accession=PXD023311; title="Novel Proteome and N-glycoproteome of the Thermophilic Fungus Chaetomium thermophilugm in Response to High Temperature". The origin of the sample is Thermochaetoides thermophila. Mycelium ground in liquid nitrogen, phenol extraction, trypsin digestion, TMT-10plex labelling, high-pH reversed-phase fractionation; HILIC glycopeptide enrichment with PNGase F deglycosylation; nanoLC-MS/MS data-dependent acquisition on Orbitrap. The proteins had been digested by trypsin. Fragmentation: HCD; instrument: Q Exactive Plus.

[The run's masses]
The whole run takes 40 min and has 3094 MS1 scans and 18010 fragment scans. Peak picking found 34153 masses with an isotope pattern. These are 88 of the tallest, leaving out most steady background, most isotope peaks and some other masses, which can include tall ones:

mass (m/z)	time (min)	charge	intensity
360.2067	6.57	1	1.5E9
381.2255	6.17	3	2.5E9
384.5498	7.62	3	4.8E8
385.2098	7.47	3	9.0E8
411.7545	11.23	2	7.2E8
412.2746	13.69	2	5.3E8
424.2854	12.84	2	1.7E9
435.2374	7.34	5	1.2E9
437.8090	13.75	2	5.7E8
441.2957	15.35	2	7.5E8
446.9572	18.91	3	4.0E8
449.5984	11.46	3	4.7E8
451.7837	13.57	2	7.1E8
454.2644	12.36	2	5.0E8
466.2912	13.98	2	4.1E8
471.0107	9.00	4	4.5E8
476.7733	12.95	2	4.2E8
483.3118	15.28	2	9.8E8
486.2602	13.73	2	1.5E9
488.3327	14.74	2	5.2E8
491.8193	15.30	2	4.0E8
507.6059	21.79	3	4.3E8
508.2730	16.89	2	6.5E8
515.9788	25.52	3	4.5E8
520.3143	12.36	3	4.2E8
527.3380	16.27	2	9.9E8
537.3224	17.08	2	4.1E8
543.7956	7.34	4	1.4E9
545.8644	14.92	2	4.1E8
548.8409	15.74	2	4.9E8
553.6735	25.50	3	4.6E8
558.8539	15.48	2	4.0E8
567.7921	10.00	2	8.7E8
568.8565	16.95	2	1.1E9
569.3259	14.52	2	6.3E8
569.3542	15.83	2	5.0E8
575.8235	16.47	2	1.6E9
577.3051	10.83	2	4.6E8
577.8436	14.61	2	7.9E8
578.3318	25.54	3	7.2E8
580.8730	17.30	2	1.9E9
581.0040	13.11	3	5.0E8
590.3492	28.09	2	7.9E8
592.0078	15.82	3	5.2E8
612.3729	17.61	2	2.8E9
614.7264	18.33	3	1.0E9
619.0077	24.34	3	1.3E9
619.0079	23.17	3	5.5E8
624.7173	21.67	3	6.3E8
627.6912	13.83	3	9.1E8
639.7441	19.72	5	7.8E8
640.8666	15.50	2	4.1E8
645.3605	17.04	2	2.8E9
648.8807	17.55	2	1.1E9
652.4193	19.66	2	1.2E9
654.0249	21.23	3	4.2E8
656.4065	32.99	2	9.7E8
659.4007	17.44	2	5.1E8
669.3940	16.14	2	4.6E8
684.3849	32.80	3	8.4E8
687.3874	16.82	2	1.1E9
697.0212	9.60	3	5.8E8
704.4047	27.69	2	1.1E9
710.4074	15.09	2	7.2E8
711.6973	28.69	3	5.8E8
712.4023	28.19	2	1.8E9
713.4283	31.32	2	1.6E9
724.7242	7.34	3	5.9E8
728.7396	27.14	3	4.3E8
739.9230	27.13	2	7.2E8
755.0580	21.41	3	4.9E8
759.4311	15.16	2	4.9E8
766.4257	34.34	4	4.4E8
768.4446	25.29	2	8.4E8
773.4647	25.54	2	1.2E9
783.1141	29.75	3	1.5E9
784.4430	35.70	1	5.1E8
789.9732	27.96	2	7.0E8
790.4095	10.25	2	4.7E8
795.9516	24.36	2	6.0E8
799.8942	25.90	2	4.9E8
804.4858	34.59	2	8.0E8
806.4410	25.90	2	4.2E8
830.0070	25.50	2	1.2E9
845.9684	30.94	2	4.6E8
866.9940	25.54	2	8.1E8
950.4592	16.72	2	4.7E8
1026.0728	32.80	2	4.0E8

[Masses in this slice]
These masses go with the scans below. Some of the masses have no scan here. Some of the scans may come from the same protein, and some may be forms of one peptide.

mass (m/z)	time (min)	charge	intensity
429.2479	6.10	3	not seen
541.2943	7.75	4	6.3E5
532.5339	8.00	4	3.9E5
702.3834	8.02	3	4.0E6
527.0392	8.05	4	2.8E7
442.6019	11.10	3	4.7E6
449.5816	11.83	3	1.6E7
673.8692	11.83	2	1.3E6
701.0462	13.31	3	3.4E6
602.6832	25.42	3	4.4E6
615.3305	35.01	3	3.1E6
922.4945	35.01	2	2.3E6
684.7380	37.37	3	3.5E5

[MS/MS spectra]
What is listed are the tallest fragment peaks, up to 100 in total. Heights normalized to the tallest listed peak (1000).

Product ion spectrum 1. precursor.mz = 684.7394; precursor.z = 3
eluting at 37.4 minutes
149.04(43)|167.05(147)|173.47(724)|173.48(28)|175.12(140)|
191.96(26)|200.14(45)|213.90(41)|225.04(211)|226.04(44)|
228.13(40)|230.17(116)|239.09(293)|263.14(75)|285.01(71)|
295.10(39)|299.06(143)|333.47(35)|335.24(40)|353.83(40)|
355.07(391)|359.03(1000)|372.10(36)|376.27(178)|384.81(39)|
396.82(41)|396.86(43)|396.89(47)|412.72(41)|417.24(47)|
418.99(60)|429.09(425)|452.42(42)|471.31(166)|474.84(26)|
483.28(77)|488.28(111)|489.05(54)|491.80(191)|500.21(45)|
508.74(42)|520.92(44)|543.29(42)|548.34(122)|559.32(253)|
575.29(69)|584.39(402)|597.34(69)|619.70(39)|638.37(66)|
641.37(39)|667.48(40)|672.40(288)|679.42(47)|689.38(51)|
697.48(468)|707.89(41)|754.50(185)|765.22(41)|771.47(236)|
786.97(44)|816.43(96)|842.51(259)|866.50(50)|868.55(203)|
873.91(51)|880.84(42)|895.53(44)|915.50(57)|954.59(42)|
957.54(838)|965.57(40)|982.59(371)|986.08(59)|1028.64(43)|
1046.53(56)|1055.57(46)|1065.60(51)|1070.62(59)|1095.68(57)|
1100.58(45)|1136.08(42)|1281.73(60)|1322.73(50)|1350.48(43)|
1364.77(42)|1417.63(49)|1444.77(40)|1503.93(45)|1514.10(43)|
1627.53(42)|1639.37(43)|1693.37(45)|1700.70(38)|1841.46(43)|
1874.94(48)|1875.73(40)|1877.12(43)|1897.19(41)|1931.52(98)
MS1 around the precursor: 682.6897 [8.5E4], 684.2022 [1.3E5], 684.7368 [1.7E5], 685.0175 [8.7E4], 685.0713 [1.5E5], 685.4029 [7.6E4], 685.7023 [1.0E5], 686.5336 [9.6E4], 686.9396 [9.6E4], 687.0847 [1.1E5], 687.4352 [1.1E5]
Fragment matches: 175.12 [y1]; 417.24 [y3]; 488.28 [y4]; 559.32 [y5]; 672.40 [y6]; 771.47 [y7]; 842.51 [y8]; 957.54 [y9]; 1070.62 [y10]; 471.31 [b2]; 584.39 [b3]; 697.48 [b4]; 754.50 [b5]; 868.55 [b6]; 982.59 [b7]; 1095.68 [b8]; 1281.73 [b10]; 954.59 [a7]; 230.17 [intact tag]
Rank 1: [TMT6plex]-LQILGNNIDAVLAAIER [99%]

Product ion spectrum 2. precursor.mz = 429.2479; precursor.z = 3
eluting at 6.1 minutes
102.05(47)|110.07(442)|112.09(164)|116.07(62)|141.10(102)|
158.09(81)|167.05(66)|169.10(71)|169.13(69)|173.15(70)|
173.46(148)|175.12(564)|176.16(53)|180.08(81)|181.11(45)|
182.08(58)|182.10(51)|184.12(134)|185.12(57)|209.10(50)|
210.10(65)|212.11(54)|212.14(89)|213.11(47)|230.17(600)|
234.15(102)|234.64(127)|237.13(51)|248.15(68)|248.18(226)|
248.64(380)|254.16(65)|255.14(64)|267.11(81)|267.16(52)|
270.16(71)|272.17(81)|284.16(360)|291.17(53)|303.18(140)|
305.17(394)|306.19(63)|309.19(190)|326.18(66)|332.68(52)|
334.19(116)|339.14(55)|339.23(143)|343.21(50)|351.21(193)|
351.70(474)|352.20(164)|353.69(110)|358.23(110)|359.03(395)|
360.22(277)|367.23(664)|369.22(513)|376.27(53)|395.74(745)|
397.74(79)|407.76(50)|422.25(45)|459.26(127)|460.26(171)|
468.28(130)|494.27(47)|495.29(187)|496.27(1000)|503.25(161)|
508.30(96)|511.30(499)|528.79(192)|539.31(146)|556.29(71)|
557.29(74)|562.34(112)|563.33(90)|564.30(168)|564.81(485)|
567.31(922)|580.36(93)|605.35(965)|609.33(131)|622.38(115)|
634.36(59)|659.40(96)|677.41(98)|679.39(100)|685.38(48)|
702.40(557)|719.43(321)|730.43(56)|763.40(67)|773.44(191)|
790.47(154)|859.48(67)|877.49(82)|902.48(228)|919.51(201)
Fragment matches: 175.12 [y1]; 272.17 [y2]; 369.22 [y3]; 185.12 [y3(2+)]; 622.38 [y5]; 719.43 [y6]; 360.22 [y6(2+)]; 790.47 [y7]; 395.74 [y7(2+)]; 919.51 [y8]; 460.26 [y8(2+)]; 367.23 [b1]; 184.12 [b1(2+)]; 496.27 [b2]; 248.64 [b2(2+)]; 567.31 [b3]; 284.16 [b3(2+)]; 332.68 [b4(2+)]; 459.26 [b6(2+)]; 158.09 [y1-17]; 254.16 [y2-18]; 255.14 [y2-17]; 351.21 [y3-18]; 352.20 [y3-17]; 508.30 [y4-17]; 605.35 [y5-17]; 303.18 [y5-17(2+)]; 702.40 [y6-17]; 351.70 [y6-17(2+)]; 773.44 [y7-17]; 902.48 [y8-17]; 339.23 [a1]; 468.28 [a2]; 539.31 [a3]; 141.10 [internal AP-28]; 169.10 [internal AP]; 422.25 [internal APPR]; 102.05 [imm E]; 110.07 [imm H]; 112.09 [imm R-17]; 230.17 [intact tag]
Rank 1: [TMT6plex]-HEAPPRPPR [99%]
Likely also present: [TMT6plex]-QHNPAPAPAR/3 at m/z 429.91, with 343.21 [y3]; 495.29 [b2]; 511.30 [y5]; 609.33 [b3]; 679.39 [y7]

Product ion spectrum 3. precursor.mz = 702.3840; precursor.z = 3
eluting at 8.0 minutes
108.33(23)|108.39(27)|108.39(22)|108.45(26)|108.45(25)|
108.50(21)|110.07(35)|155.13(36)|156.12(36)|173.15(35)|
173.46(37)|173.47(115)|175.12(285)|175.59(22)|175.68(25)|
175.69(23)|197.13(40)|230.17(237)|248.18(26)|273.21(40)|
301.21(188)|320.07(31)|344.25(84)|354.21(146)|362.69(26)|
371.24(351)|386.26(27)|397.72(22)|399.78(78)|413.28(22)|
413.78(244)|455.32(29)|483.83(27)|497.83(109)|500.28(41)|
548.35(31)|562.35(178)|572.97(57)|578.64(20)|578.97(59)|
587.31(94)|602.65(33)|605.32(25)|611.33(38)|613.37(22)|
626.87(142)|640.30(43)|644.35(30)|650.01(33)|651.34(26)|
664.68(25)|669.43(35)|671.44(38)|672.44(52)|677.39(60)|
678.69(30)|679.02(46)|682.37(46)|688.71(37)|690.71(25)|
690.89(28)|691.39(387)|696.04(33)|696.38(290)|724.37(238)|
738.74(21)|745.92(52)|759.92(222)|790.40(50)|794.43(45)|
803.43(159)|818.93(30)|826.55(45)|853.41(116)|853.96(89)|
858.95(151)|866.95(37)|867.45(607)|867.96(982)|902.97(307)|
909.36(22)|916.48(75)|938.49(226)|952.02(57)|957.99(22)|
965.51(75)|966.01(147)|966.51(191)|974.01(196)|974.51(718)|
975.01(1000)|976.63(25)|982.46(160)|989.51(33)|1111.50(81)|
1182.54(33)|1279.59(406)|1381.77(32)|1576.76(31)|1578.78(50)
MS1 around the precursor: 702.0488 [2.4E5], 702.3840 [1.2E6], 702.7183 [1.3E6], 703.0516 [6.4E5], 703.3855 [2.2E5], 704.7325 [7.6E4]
Fragment matches: 175.12 [y1]; 371.24 [y3]; 500.28 [y4]; 587.31 [y5]; 724.37 [y6]; 362.69 [y6(2+)]; 853.41 [y7]; 982.46 [y8]; 1111.50 [y9]; 1182.54 [y10]; 1279.59 [y11]; 640.30 [y11(2+)]; 818.93 [y12(2+)]; 867.45 [y13(2+)]; 578.64 [y13(3+)]; 902.97 [y14(2+)]; 301.21 [b1]; 826.55 [b4]; 413.78 [b4(2+)]; 497.83 [b6(2+)]; 562.35 [b7(2+)]; 626.87 [b8(2+)]; 1381.77 [b9]; 691.39 [b9(2+)]; 759.92 [b10(2+)]; 803.43 [b11(2+)]; 867.96 [b12(2+)]; 916.48 [b13(2+)]; 966.01 [b14(2+)]; 354.21 [y3-17]; 976.63 [b6-18]; 794.43 [b11-18(2+)]; 858.95 [b12-18(2+)]; 273.21 [a1]; 344.25 [a2]; 696.38 [prec-18(3+)]; 197.13 [internal PV]; 455.32 [internal PK[TMT6plex]]; 110.07 [imm H]; 230.17 [intact tag]; 966.51 [b14(2+)+i]
Rank 1: [TMT6plex]-AAPK[TMT6plex]PAEEEHSEPVR [99%]

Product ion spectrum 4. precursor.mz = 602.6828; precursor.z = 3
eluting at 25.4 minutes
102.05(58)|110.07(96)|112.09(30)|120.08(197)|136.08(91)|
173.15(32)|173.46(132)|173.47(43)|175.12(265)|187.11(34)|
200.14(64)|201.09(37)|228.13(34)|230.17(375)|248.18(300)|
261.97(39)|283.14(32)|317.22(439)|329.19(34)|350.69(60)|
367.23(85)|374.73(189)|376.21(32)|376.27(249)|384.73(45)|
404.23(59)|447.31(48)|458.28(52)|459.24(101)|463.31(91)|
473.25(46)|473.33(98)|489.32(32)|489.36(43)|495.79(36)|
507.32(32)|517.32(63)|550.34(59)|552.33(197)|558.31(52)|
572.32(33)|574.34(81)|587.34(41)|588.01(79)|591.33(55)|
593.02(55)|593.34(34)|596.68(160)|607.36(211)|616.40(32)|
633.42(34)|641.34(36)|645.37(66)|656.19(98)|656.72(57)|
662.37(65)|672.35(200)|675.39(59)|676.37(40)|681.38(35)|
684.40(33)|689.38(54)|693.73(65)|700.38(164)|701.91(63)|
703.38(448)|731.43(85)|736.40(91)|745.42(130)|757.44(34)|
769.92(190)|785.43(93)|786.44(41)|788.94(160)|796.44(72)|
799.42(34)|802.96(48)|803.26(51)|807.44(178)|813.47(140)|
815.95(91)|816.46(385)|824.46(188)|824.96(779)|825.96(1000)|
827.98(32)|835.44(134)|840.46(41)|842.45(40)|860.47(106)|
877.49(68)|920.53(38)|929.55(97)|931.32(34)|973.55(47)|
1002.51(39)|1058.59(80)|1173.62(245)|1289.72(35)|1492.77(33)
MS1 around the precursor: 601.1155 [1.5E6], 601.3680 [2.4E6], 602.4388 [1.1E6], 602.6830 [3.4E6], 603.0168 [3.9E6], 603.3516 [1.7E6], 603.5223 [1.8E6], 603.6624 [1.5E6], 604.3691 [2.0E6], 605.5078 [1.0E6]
Fragment matches: 175.12 [y1]; 633.42 [y3]; 317.22 [y3(2+)]; 374.73 [y4(2+)]; 877.49 [y5]; 495.79 [y6(2+)]; 552.33 [y7(2+)]; 1289.72 [y9]; 645.37 [y9(2+)]; 701.91 [y10(2+)]; 745.42 [y11(2+)]; 404.23 [b2]; 517.32 [b3]; 574.34 [b4]; 703.38 [b5]; 816.46 [b6]; 929.55 [b7]; 1058.59 [b8]; 1173.62 [b9]; 616.40 [y3-17]; 731.43 [y4-17]; 860.47 [y5-17]; 973.55 [y6-17]; 489.32 [a3]; 675.39 [a5]; 596.68 [prec-18(3+)]; 102.05 [imm E]; 112.09 [imm R-17]; 230.17 [intact tag]
Rank 1: [TMT6plex]-SSLGELLEDTK[TMT6plex]R [99%]

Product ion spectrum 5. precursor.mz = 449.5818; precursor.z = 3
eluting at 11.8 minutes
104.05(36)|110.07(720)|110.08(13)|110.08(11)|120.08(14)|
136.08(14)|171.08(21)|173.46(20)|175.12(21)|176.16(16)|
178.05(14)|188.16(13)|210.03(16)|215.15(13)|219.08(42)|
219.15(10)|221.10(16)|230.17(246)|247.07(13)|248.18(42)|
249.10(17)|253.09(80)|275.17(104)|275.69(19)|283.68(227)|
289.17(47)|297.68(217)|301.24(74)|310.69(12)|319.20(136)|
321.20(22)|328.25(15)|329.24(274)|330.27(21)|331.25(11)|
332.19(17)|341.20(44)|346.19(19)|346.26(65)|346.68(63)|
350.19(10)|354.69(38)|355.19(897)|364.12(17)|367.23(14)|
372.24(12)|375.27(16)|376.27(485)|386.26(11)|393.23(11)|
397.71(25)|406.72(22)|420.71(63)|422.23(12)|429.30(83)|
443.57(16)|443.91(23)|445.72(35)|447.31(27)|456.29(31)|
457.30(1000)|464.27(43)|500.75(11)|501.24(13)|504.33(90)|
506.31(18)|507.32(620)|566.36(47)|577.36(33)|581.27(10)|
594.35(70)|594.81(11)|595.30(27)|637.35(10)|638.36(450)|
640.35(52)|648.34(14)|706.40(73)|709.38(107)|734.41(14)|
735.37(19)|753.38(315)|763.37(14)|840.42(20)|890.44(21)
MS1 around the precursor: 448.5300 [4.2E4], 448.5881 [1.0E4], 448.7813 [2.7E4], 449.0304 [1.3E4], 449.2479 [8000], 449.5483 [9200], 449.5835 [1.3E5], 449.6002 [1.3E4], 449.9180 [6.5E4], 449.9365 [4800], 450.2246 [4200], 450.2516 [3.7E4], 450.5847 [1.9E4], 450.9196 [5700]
Fragment matches: 376.27 [y1]; 507.32 [y2]; 638.36 [y3]; 753.38 [y4]; 890.44 [y5]; 445.72 [y5(2+)]; 329.24 [b1]; 457.30 [b2]; 594.35 [b3]; 297.68 [b3(2+)]; 709.38 [b4]; 355.19 [b4(2+)]; 840.42 [b5]; 420.71 [b5(2+)]; 735.37 [y4-18]; 500.75 [y6-18(2+)]; 501.24 [y6-17(2+)]; 289.17 [b3-17(2+)]; 346.19 [b4-18(2+)]; 346.68 [b4-17(2+)]; 301.24 [a1]; 429.30 [a2]; 566.36 [a3]; 443.57 [prec-18(3+)]; 443.91 [prec-17(3+)]; 219.08 [internal DM-28]; 247.07 [internal DM]; 253.09 [internal HD]; 104.05 [imm M]; 110.07 [imm H]; 230.17 [intact tag]
Rank 1: [TMT6plex]-VQHDMMK[TMT6plex] [99%]

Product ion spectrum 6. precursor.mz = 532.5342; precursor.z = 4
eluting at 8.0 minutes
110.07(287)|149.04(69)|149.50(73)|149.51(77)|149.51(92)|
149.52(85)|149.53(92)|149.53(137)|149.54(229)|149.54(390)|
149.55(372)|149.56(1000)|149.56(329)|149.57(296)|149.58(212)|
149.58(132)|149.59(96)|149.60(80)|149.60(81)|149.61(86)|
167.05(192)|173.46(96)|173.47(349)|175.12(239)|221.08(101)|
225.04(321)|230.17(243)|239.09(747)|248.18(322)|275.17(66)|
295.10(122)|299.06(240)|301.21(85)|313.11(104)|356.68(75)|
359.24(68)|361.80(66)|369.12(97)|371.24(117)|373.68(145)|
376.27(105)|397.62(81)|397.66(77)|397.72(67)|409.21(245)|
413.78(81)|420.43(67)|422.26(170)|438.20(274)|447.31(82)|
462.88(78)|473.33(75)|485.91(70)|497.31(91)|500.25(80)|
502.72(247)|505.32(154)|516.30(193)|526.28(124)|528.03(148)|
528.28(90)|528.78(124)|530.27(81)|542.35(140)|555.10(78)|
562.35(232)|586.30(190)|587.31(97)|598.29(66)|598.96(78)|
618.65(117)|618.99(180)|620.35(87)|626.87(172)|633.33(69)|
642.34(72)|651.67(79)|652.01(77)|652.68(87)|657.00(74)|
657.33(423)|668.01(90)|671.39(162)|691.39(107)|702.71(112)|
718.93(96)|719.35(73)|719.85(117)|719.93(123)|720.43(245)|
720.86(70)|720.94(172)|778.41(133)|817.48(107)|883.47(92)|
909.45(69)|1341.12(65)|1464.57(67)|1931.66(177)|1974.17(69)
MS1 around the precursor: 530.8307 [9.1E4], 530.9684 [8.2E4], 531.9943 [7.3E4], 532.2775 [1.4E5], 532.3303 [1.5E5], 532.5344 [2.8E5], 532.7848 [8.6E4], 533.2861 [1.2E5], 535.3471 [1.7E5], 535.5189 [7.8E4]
Fragment matches: -
Rank 1: no peptide assigned

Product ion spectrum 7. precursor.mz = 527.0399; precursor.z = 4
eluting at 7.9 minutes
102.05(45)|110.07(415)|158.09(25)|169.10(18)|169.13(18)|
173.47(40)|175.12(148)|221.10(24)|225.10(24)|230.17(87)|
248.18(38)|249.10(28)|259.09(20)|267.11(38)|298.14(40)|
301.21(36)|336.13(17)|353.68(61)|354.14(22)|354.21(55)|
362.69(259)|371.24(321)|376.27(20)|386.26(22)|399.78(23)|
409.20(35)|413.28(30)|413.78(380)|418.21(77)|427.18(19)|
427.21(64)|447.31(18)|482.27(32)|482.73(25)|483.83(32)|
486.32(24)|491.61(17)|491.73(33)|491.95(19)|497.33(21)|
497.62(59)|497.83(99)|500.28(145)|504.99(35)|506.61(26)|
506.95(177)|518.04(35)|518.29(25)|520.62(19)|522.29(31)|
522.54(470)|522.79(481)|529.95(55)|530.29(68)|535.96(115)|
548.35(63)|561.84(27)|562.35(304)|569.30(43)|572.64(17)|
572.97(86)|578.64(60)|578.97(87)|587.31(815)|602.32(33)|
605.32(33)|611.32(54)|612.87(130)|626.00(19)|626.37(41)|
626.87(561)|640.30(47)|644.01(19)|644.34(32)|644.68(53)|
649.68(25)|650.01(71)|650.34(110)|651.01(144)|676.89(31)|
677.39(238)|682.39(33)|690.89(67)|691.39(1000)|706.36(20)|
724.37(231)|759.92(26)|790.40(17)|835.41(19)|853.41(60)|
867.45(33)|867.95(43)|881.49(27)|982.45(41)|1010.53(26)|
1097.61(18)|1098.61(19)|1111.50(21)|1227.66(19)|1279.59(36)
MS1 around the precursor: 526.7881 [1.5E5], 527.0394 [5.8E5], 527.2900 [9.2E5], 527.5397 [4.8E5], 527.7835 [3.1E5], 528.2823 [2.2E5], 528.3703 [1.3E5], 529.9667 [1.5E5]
The same neutral mass as scan 3, at another charge and at about the same time. Shared peaks include scan 3's y6(2+), y7, y8, y9, y11, y11(2+), y13(2+) and y13(3+).
Fragment matches: 175.12 [y1]; 371.24 [y3]; 500.28 [y4]; 587.31 [y5]; 724.37 [y6]; 362.69 [y6(2+)]; 853.41 [y7]; 427.21 [y7(2+)]; 982.45 [y8]; 491.73 [y8(2+)]; 1111.50 [y9]; 1279.59 [y11]; 640.30 [y11(2+)]; 867.45 [y13(2+)]; 578.64 [y13(3+)]; 602.32 [y14(3+)]; 301.21 [b1]; 413.78 [b4(2+)]; 497.83 [b6(2+)]; 562.35 [b7(2+)]; 626.87 [b8(2+)]; 691.39 [b9(2+)]; 759.92 [b10(2+)]; 506.95 [b10(3+)]; 535.96 [b11(3+)]; 867.95 [b12(2+)]; 578.97 [b12(3+)]; 611.32 [b13(3+)]; 644.34 [b14(3+)]; 158.09 [y1-17]; 354.21 [y3-17]; 482.27 [y4-18]; 569.30 [y5-18]; 706.36 [y6-18]; 353.68 [y6-18(2+)]; 835.41 [y7-18]; 418.21 [y7-18(2+)]; 482.73 [y8-18(2+)]; 682.39 [b9-18(2+)]; 522.54 [prec-18(4+)]; 522.79 [prec-17(4+)]; 169.10 [internal AP]; 225.10 [internal HS]; 249.10 [internal EH-18]; 259.09 [internal EE]; 267.11 [internal EH]; 298.14 [internal PAE]; 336.13 [internal EHS-18]; 354.14 [internal EHS]; 427.18 [internal PAEE]; 881.49 [internal PK[TMT6plex]PAEE]; 102.05 [imm E]; 110.07 [imm H]; 230.17 [intact tag]; 644.68 [b14(3+)+i]
Rank 1: [TMT6plex]-AAPK[TMT6plex]PAEEEHSEPVR [99%]

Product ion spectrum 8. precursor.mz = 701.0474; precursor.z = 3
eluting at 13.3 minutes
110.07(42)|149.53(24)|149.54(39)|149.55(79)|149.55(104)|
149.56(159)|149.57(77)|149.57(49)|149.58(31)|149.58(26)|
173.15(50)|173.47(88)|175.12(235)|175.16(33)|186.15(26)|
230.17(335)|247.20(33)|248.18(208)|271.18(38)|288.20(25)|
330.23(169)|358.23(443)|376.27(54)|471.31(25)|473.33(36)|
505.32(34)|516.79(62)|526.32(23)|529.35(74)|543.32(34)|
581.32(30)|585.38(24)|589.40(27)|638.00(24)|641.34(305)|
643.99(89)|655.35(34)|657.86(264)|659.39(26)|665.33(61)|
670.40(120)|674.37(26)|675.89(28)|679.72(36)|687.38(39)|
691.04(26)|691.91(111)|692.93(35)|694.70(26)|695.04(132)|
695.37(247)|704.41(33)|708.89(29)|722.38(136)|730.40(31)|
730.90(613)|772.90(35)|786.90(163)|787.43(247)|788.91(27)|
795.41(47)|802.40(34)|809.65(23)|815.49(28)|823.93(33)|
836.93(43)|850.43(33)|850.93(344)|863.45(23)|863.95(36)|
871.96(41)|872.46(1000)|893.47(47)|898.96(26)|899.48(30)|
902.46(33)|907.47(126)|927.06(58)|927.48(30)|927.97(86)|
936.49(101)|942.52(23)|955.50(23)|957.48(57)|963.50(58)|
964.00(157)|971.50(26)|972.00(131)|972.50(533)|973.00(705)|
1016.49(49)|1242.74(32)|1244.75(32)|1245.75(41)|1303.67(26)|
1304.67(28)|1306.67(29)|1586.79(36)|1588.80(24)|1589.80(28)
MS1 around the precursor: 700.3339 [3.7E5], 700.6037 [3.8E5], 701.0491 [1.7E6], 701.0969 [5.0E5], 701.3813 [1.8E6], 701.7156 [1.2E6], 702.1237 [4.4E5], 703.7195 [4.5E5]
Fragment matches: 175.12 [y1]; 288.20 [y2]; 529.35 [y4]; 787.43 [y6]; 902.46 [y7]; 1016.49 [y8]; 687.38 [y9(2+)]; 730.90 [y10(2+)]; 823.93 [y12(2+)]; 872.46 [y13(2+)]; 358.23 [b1]; 526.32 [b3]; 641.34 [b4]; 543.32 [b6(2+)]; 657.86 [b8(2+)]; 722.38 [b9(2+)]; 786.90 [b10(2+)]; 850.93 [b11(2+)]; 907.47 [b12(2+)]; 964.00 [b13(2+)]; 271.18 [y2-17]; 863.45 [y13-18(2+)]; 863.95 [y13-17(2+)]; 898.96 [b12-17(2+)]; 955.50 [b13-17(2+)]; 330.23 [a1]; 695.04 [prec-18(3+)]; 695.37 [prec-17(3+)]; 674.37 [internal DSK[TMT6plex]N]; 230.17 [intact tag]
Rank 1: [TMT6plex]-QPADSK[TMT6plex]NDEEQIIR [99%]

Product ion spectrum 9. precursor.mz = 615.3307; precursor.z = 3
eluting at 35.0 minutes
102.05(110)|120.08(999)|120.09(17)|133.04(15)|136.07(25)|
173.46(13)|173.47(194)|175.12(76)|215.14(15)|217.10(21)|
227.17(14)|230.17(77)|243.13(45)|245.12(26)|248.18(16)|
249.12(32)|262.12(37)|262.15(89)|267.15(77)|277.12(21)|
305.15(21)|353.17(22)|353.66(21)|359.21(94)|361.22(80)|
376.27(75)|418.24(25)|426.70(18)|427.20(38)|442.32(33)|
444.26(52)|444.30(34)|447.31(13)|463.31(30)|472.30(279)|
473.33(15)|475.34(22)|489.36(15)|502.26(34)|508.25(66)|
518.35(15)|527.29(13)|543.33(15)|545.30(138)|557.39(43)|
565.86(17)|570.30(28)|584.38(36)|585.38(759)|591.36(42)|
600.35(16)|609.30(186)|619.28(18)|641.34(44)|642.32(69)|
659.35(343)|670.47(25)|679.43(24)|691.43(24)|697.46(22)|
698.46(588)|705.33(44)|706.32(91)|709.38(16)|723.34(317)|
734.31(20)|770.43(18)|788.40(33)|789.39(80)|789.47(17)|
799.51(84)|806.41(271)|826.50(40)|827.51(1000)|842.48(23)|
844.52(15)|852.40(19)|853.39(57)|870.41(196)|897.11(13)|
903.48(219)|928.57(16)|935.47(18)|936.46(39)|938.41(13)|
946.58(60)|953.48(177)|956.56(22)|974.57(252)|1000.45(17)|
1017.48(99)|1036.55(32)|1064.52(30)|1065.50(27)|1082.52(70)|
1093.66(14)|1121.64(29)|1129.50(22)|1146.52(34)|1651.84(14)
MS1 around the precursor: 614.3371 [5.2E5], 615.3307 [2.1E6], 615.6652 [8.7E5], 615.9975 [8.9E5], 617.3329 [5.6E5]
Fragment matches: 175.12 [y1]; 262.15 [y2]; 361.22 [y3]; 508.25 [y4]; 609.30 [y5]; 305.15 [y5(2+)]; 723.34 [y6]; 870.41 [y7]; 1017.48 [y8]; 1146.52 [y9]; 359.21 [b1]; 472.30 [b2]; 585.38 [b3]; 698.46 [b4]; 827.51 [b5]; 974.57 [b6]; 1121.64 [b7]; 245.12 [y2-17]; 444.26 [y4-64]; 545.30 [y5-64]; 659.35 [y6-64]; 705.33 [y6-18]; 706.32 [y6-17]; 353.17 [y6-18(2+)]; 353.66 [y6-17(2+)]; 806.41 [y7-64]; 852.40 [y7-18]; 853.39 [y7-17]; 426.70 [y7-18(2+)]; 427.20 [y7-17(2+)]; 953.48 [y8-64]; 1000.45 [y8-17]; 1082.52 [y9-64]; 1129.50 [y9-17]; 956.56 [b6-18]; 1651.84 [b12-18]; 444.30 [a2]; 557.39 [a3]; 670.47 [a4]; 799.51 [a5]; 946.58 [a6]; 215.14 [internal LE-28]; 227.17 [internal IL]; 243.13 [internal LE]; 249.12 [internal EF-28]; 262.12 [internal FN]; 277.12 [internal EF]; 102.05 [imm E]; 120.08 [imm F]; 230.17 [intact tag]
Rank 1: [TMT6plex]-EILLEFFNTM[Oxidation]VSR [99%]

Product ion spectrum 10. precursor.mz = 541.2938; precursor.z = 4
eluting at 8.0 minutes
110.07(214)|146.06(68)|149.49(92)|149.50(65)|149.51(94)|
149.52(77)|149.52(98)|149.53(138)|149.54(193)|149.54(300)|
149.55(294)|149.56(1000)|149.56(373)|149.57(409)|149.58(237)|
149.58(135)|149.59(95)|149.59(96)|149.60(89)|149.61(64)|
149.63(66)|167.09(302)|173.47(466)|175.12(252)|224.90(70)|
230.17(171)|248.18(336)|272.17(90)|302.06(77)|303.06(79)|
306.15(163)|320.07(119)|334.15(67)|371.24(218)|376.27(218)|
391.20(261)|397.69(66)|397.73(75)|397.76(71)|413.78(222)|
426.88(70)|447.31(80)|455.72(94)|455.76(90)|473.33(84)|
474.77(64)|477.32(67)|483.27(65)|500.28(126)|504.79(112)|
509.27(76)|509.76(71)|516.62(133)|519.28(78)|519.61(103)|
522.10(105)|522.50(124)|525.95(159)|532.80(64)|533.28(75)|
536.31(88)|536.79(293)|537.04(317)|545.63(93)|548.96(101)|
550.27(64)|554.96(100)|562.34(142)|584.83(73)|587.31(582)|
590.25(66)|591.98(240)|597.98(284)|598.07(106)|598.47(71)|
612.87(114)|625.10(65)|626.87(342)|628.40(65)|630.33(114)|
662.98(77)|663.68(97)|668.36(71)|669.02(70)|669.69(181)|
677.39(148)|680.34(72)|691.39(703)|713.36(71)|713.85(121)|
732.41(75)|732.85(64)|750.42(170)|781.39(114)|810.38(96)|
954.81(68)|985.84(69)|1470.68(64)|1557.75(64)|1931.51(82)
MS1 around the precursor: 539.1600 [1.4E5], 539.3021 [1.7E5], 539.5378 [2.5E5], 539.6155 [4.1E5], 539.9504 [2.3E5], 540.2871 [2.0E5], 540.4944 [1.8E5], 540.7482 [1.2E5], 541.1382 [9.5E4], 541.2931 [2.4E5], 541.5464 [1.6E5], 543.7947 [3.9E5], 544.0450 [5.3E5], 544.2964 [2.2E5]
Relative to scan 7, the neutral mass is about 57.02 Da heavier. Recurring here: scan 7's b4(2+), b7(2+), b8(2+), b9(2+), y1, y3, y4 and y5. Shifted by that mass, divided by the ion's charge: that scan's b10(3+) to 525.95, b11(3+) to 554.96, b12(3+) to 597.98, b13(3+) to 630.33, y6 to 781.39.
Fragment matches: 175.12 [y1]; 371.24 [y3]; 500.28 [y4]; 587.31 [y5]; 781.39 [y6]; 391.20 [y6(2+)]; 455.72 [y7(2+)]; 413.78 [b4(2+)]; 562.34 [b7(2+)]; 626.87 [b8(2+)]; 691.39 [b9(2+)]; 525.95 [b10(3+)]; 554.96 [b11(3+)]; 597.98 [b12(3+)]; 630.33 [b13(3+)]; 536.79 [prec-18(4+)]; 537.04 [prec-17(4+)]; 110.07 [imm H]; 230.17 [intact tag]
Rank 1: [TMT6plex]-AAPK[TMT6plex]PAEEEH[Carbamidomethyl]SEPVR [90%]

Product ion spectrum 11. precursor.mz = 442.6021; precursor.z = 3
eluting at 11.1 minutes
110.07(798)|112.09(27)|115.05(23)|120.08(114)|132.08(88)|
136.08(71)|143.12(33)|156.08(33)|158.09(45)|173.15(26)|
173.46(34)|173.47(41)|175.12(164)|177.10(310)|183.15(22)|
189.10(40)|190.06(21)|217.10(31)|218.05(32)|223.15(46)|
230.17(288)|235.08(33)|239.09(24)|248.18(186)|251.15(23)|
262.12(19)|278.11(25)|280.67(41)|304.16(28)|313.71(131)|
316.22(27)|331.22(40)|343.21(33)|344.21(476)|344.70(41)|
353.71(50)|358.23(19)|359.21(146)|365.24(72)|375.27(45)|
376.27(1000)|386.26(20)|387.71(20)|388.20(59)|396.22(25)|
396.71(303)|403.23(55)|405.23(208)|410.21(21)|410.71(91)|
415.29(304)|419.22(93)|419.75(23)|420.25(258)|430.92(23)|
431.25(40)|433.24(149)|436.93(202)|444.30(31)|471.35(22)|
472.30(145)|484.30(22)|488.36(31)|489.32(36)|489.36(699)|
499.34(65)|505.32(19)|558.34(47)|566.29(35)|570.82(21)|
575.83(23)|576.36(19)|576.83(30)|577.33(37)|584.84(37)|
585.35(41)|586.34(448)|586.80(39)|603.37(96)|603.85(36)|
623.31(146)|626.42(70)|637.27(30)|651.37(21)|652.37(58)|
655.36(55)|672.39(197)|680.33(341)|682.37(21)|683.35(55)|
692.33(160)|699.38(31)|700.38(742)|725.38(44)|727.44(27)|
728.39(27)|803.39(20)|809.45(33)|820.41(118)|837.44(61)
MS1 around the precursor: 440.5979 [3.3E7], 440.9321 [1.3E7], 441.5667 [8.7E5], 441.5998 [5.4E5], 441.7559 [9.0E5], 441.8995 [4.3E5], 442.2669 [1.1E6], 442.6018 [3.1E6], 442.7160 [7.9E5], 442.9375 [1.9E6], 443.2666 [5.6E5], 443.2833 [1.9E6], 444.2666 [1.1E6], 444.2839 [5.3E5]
Fragment matches: 376.27 [y1]; 489.36 [y2]; 626.42 [y3]; 313.71 [y3(2+)]; 484.30 [y6(2+)]; 359.21 [b1]; 472.30 [b2]; 586.34 [b3]; 700.38 [b4]; 837.44 [b5]; 419.22 [b5(2+)]; 471.35 [y2-18]; 682.37 [b4-18]; 683.35 [b4-17]; 820.41 [b5-17]; 410.21 [b5-18(2+)]; 410.71 [b5-17(2+)]; 331.22 [a1]; 444.30 [a2]; 558.34 [a3]; 672.39 [a4]; 809.45 [a5]; 436.93 [prec-17(3+)]; 223.15 [internal HI-28]; 251.15 [internal HI]; 110.07 [imm H]; 230.17 [intact tag]
Rank 1: [TMT6plex]-ELNNHIK[TMT6plex] [99%]

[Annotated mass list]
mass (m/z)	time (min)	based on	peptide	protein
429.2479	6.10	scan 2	[TMT6plex]-HEAPPRPPR	Putative myosin I binding protein (G0S869)
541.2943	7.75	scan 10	[TMT6plex]-AAPK[TMT6plex]PAEEEH[Carbamidomethyl]SEPVR	Putative myosin I binding protein (G0S869)
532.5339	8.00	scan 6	no label	-
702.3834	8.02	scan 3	[TMT6plex]-AAPK[TMT6plex]PAEEEHSEPVR	Putative myosin I binding protein (G0S869)
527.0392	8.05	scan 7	[TMT6plex]-AAPK[TMT6plex]PAEEEHSEPVR	Putative myosin I binding protein (G0S869)
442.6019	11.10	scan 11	[TMT6plex]-ELNNHIK[TMT6plex]	Exocyst complex protein EXO70 (G0S641)
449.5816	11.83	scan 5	[TMT6plex]-VQHDMMK[TMT6plex]	Methyltransferase domain-containing protein (G0S3S1)
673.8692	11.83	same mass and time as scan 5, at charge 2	[TMT6plex]-VQHDMMK[TMT6plex]	Methyltransferase domain-containing protein (G0S3S1)
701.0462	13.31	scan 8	[TMT6plex]-QPADSK[TMT6plex]NDEEQIIR	Exocyst complex protein EXO70 (G0S641)
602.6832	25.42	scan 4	[TMT6plex]-SSLGELLEDTK[TMT6plex]R	Exocyst complex protein EXO70 (G0S641)
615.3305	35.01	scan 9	[TMT6plex]-EILLEFFNTM[Oxidation]VSR	Methyltransferase domain-containing protein (G0S3S1)
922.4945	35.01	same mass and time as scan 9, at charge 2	[TMT6plex]-EILLEFFNTM[Oxidation]VSR	Methyltransferase domain-containing protein (G0S3S1)
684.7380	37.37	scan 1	[TMT6plex]-LQILGNNIDAVLAAIER	Exocyst complex protein EXO70 (G0S641)

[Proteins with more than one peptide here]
- Scans 1, 4, 8 and 11: 4 peptides of Exocyst complex protein EXO70 (CTHT_0034090, G0S641, Chaetomium thermophilum). These scans cover residues 65-81, 84-97, 303-309 and 357-368 of its 648 residues.
- Scans 2, 3, 7 and 10: 2 peptides of Putative myosin I binding protein (CTHT_0037770, G0S869, Chaetomium thermophilum). These scans cover residues 499-513 and 1034-1042 of its 1215 residues.
- Scans 5 and 9: 2 peptides of Methyltransferase domain-containing protein (CTHT_0030420, G0S3S1, Chaetomium thermophilum). These scans cover residues 67-73 and 267-279 of its 323 residues.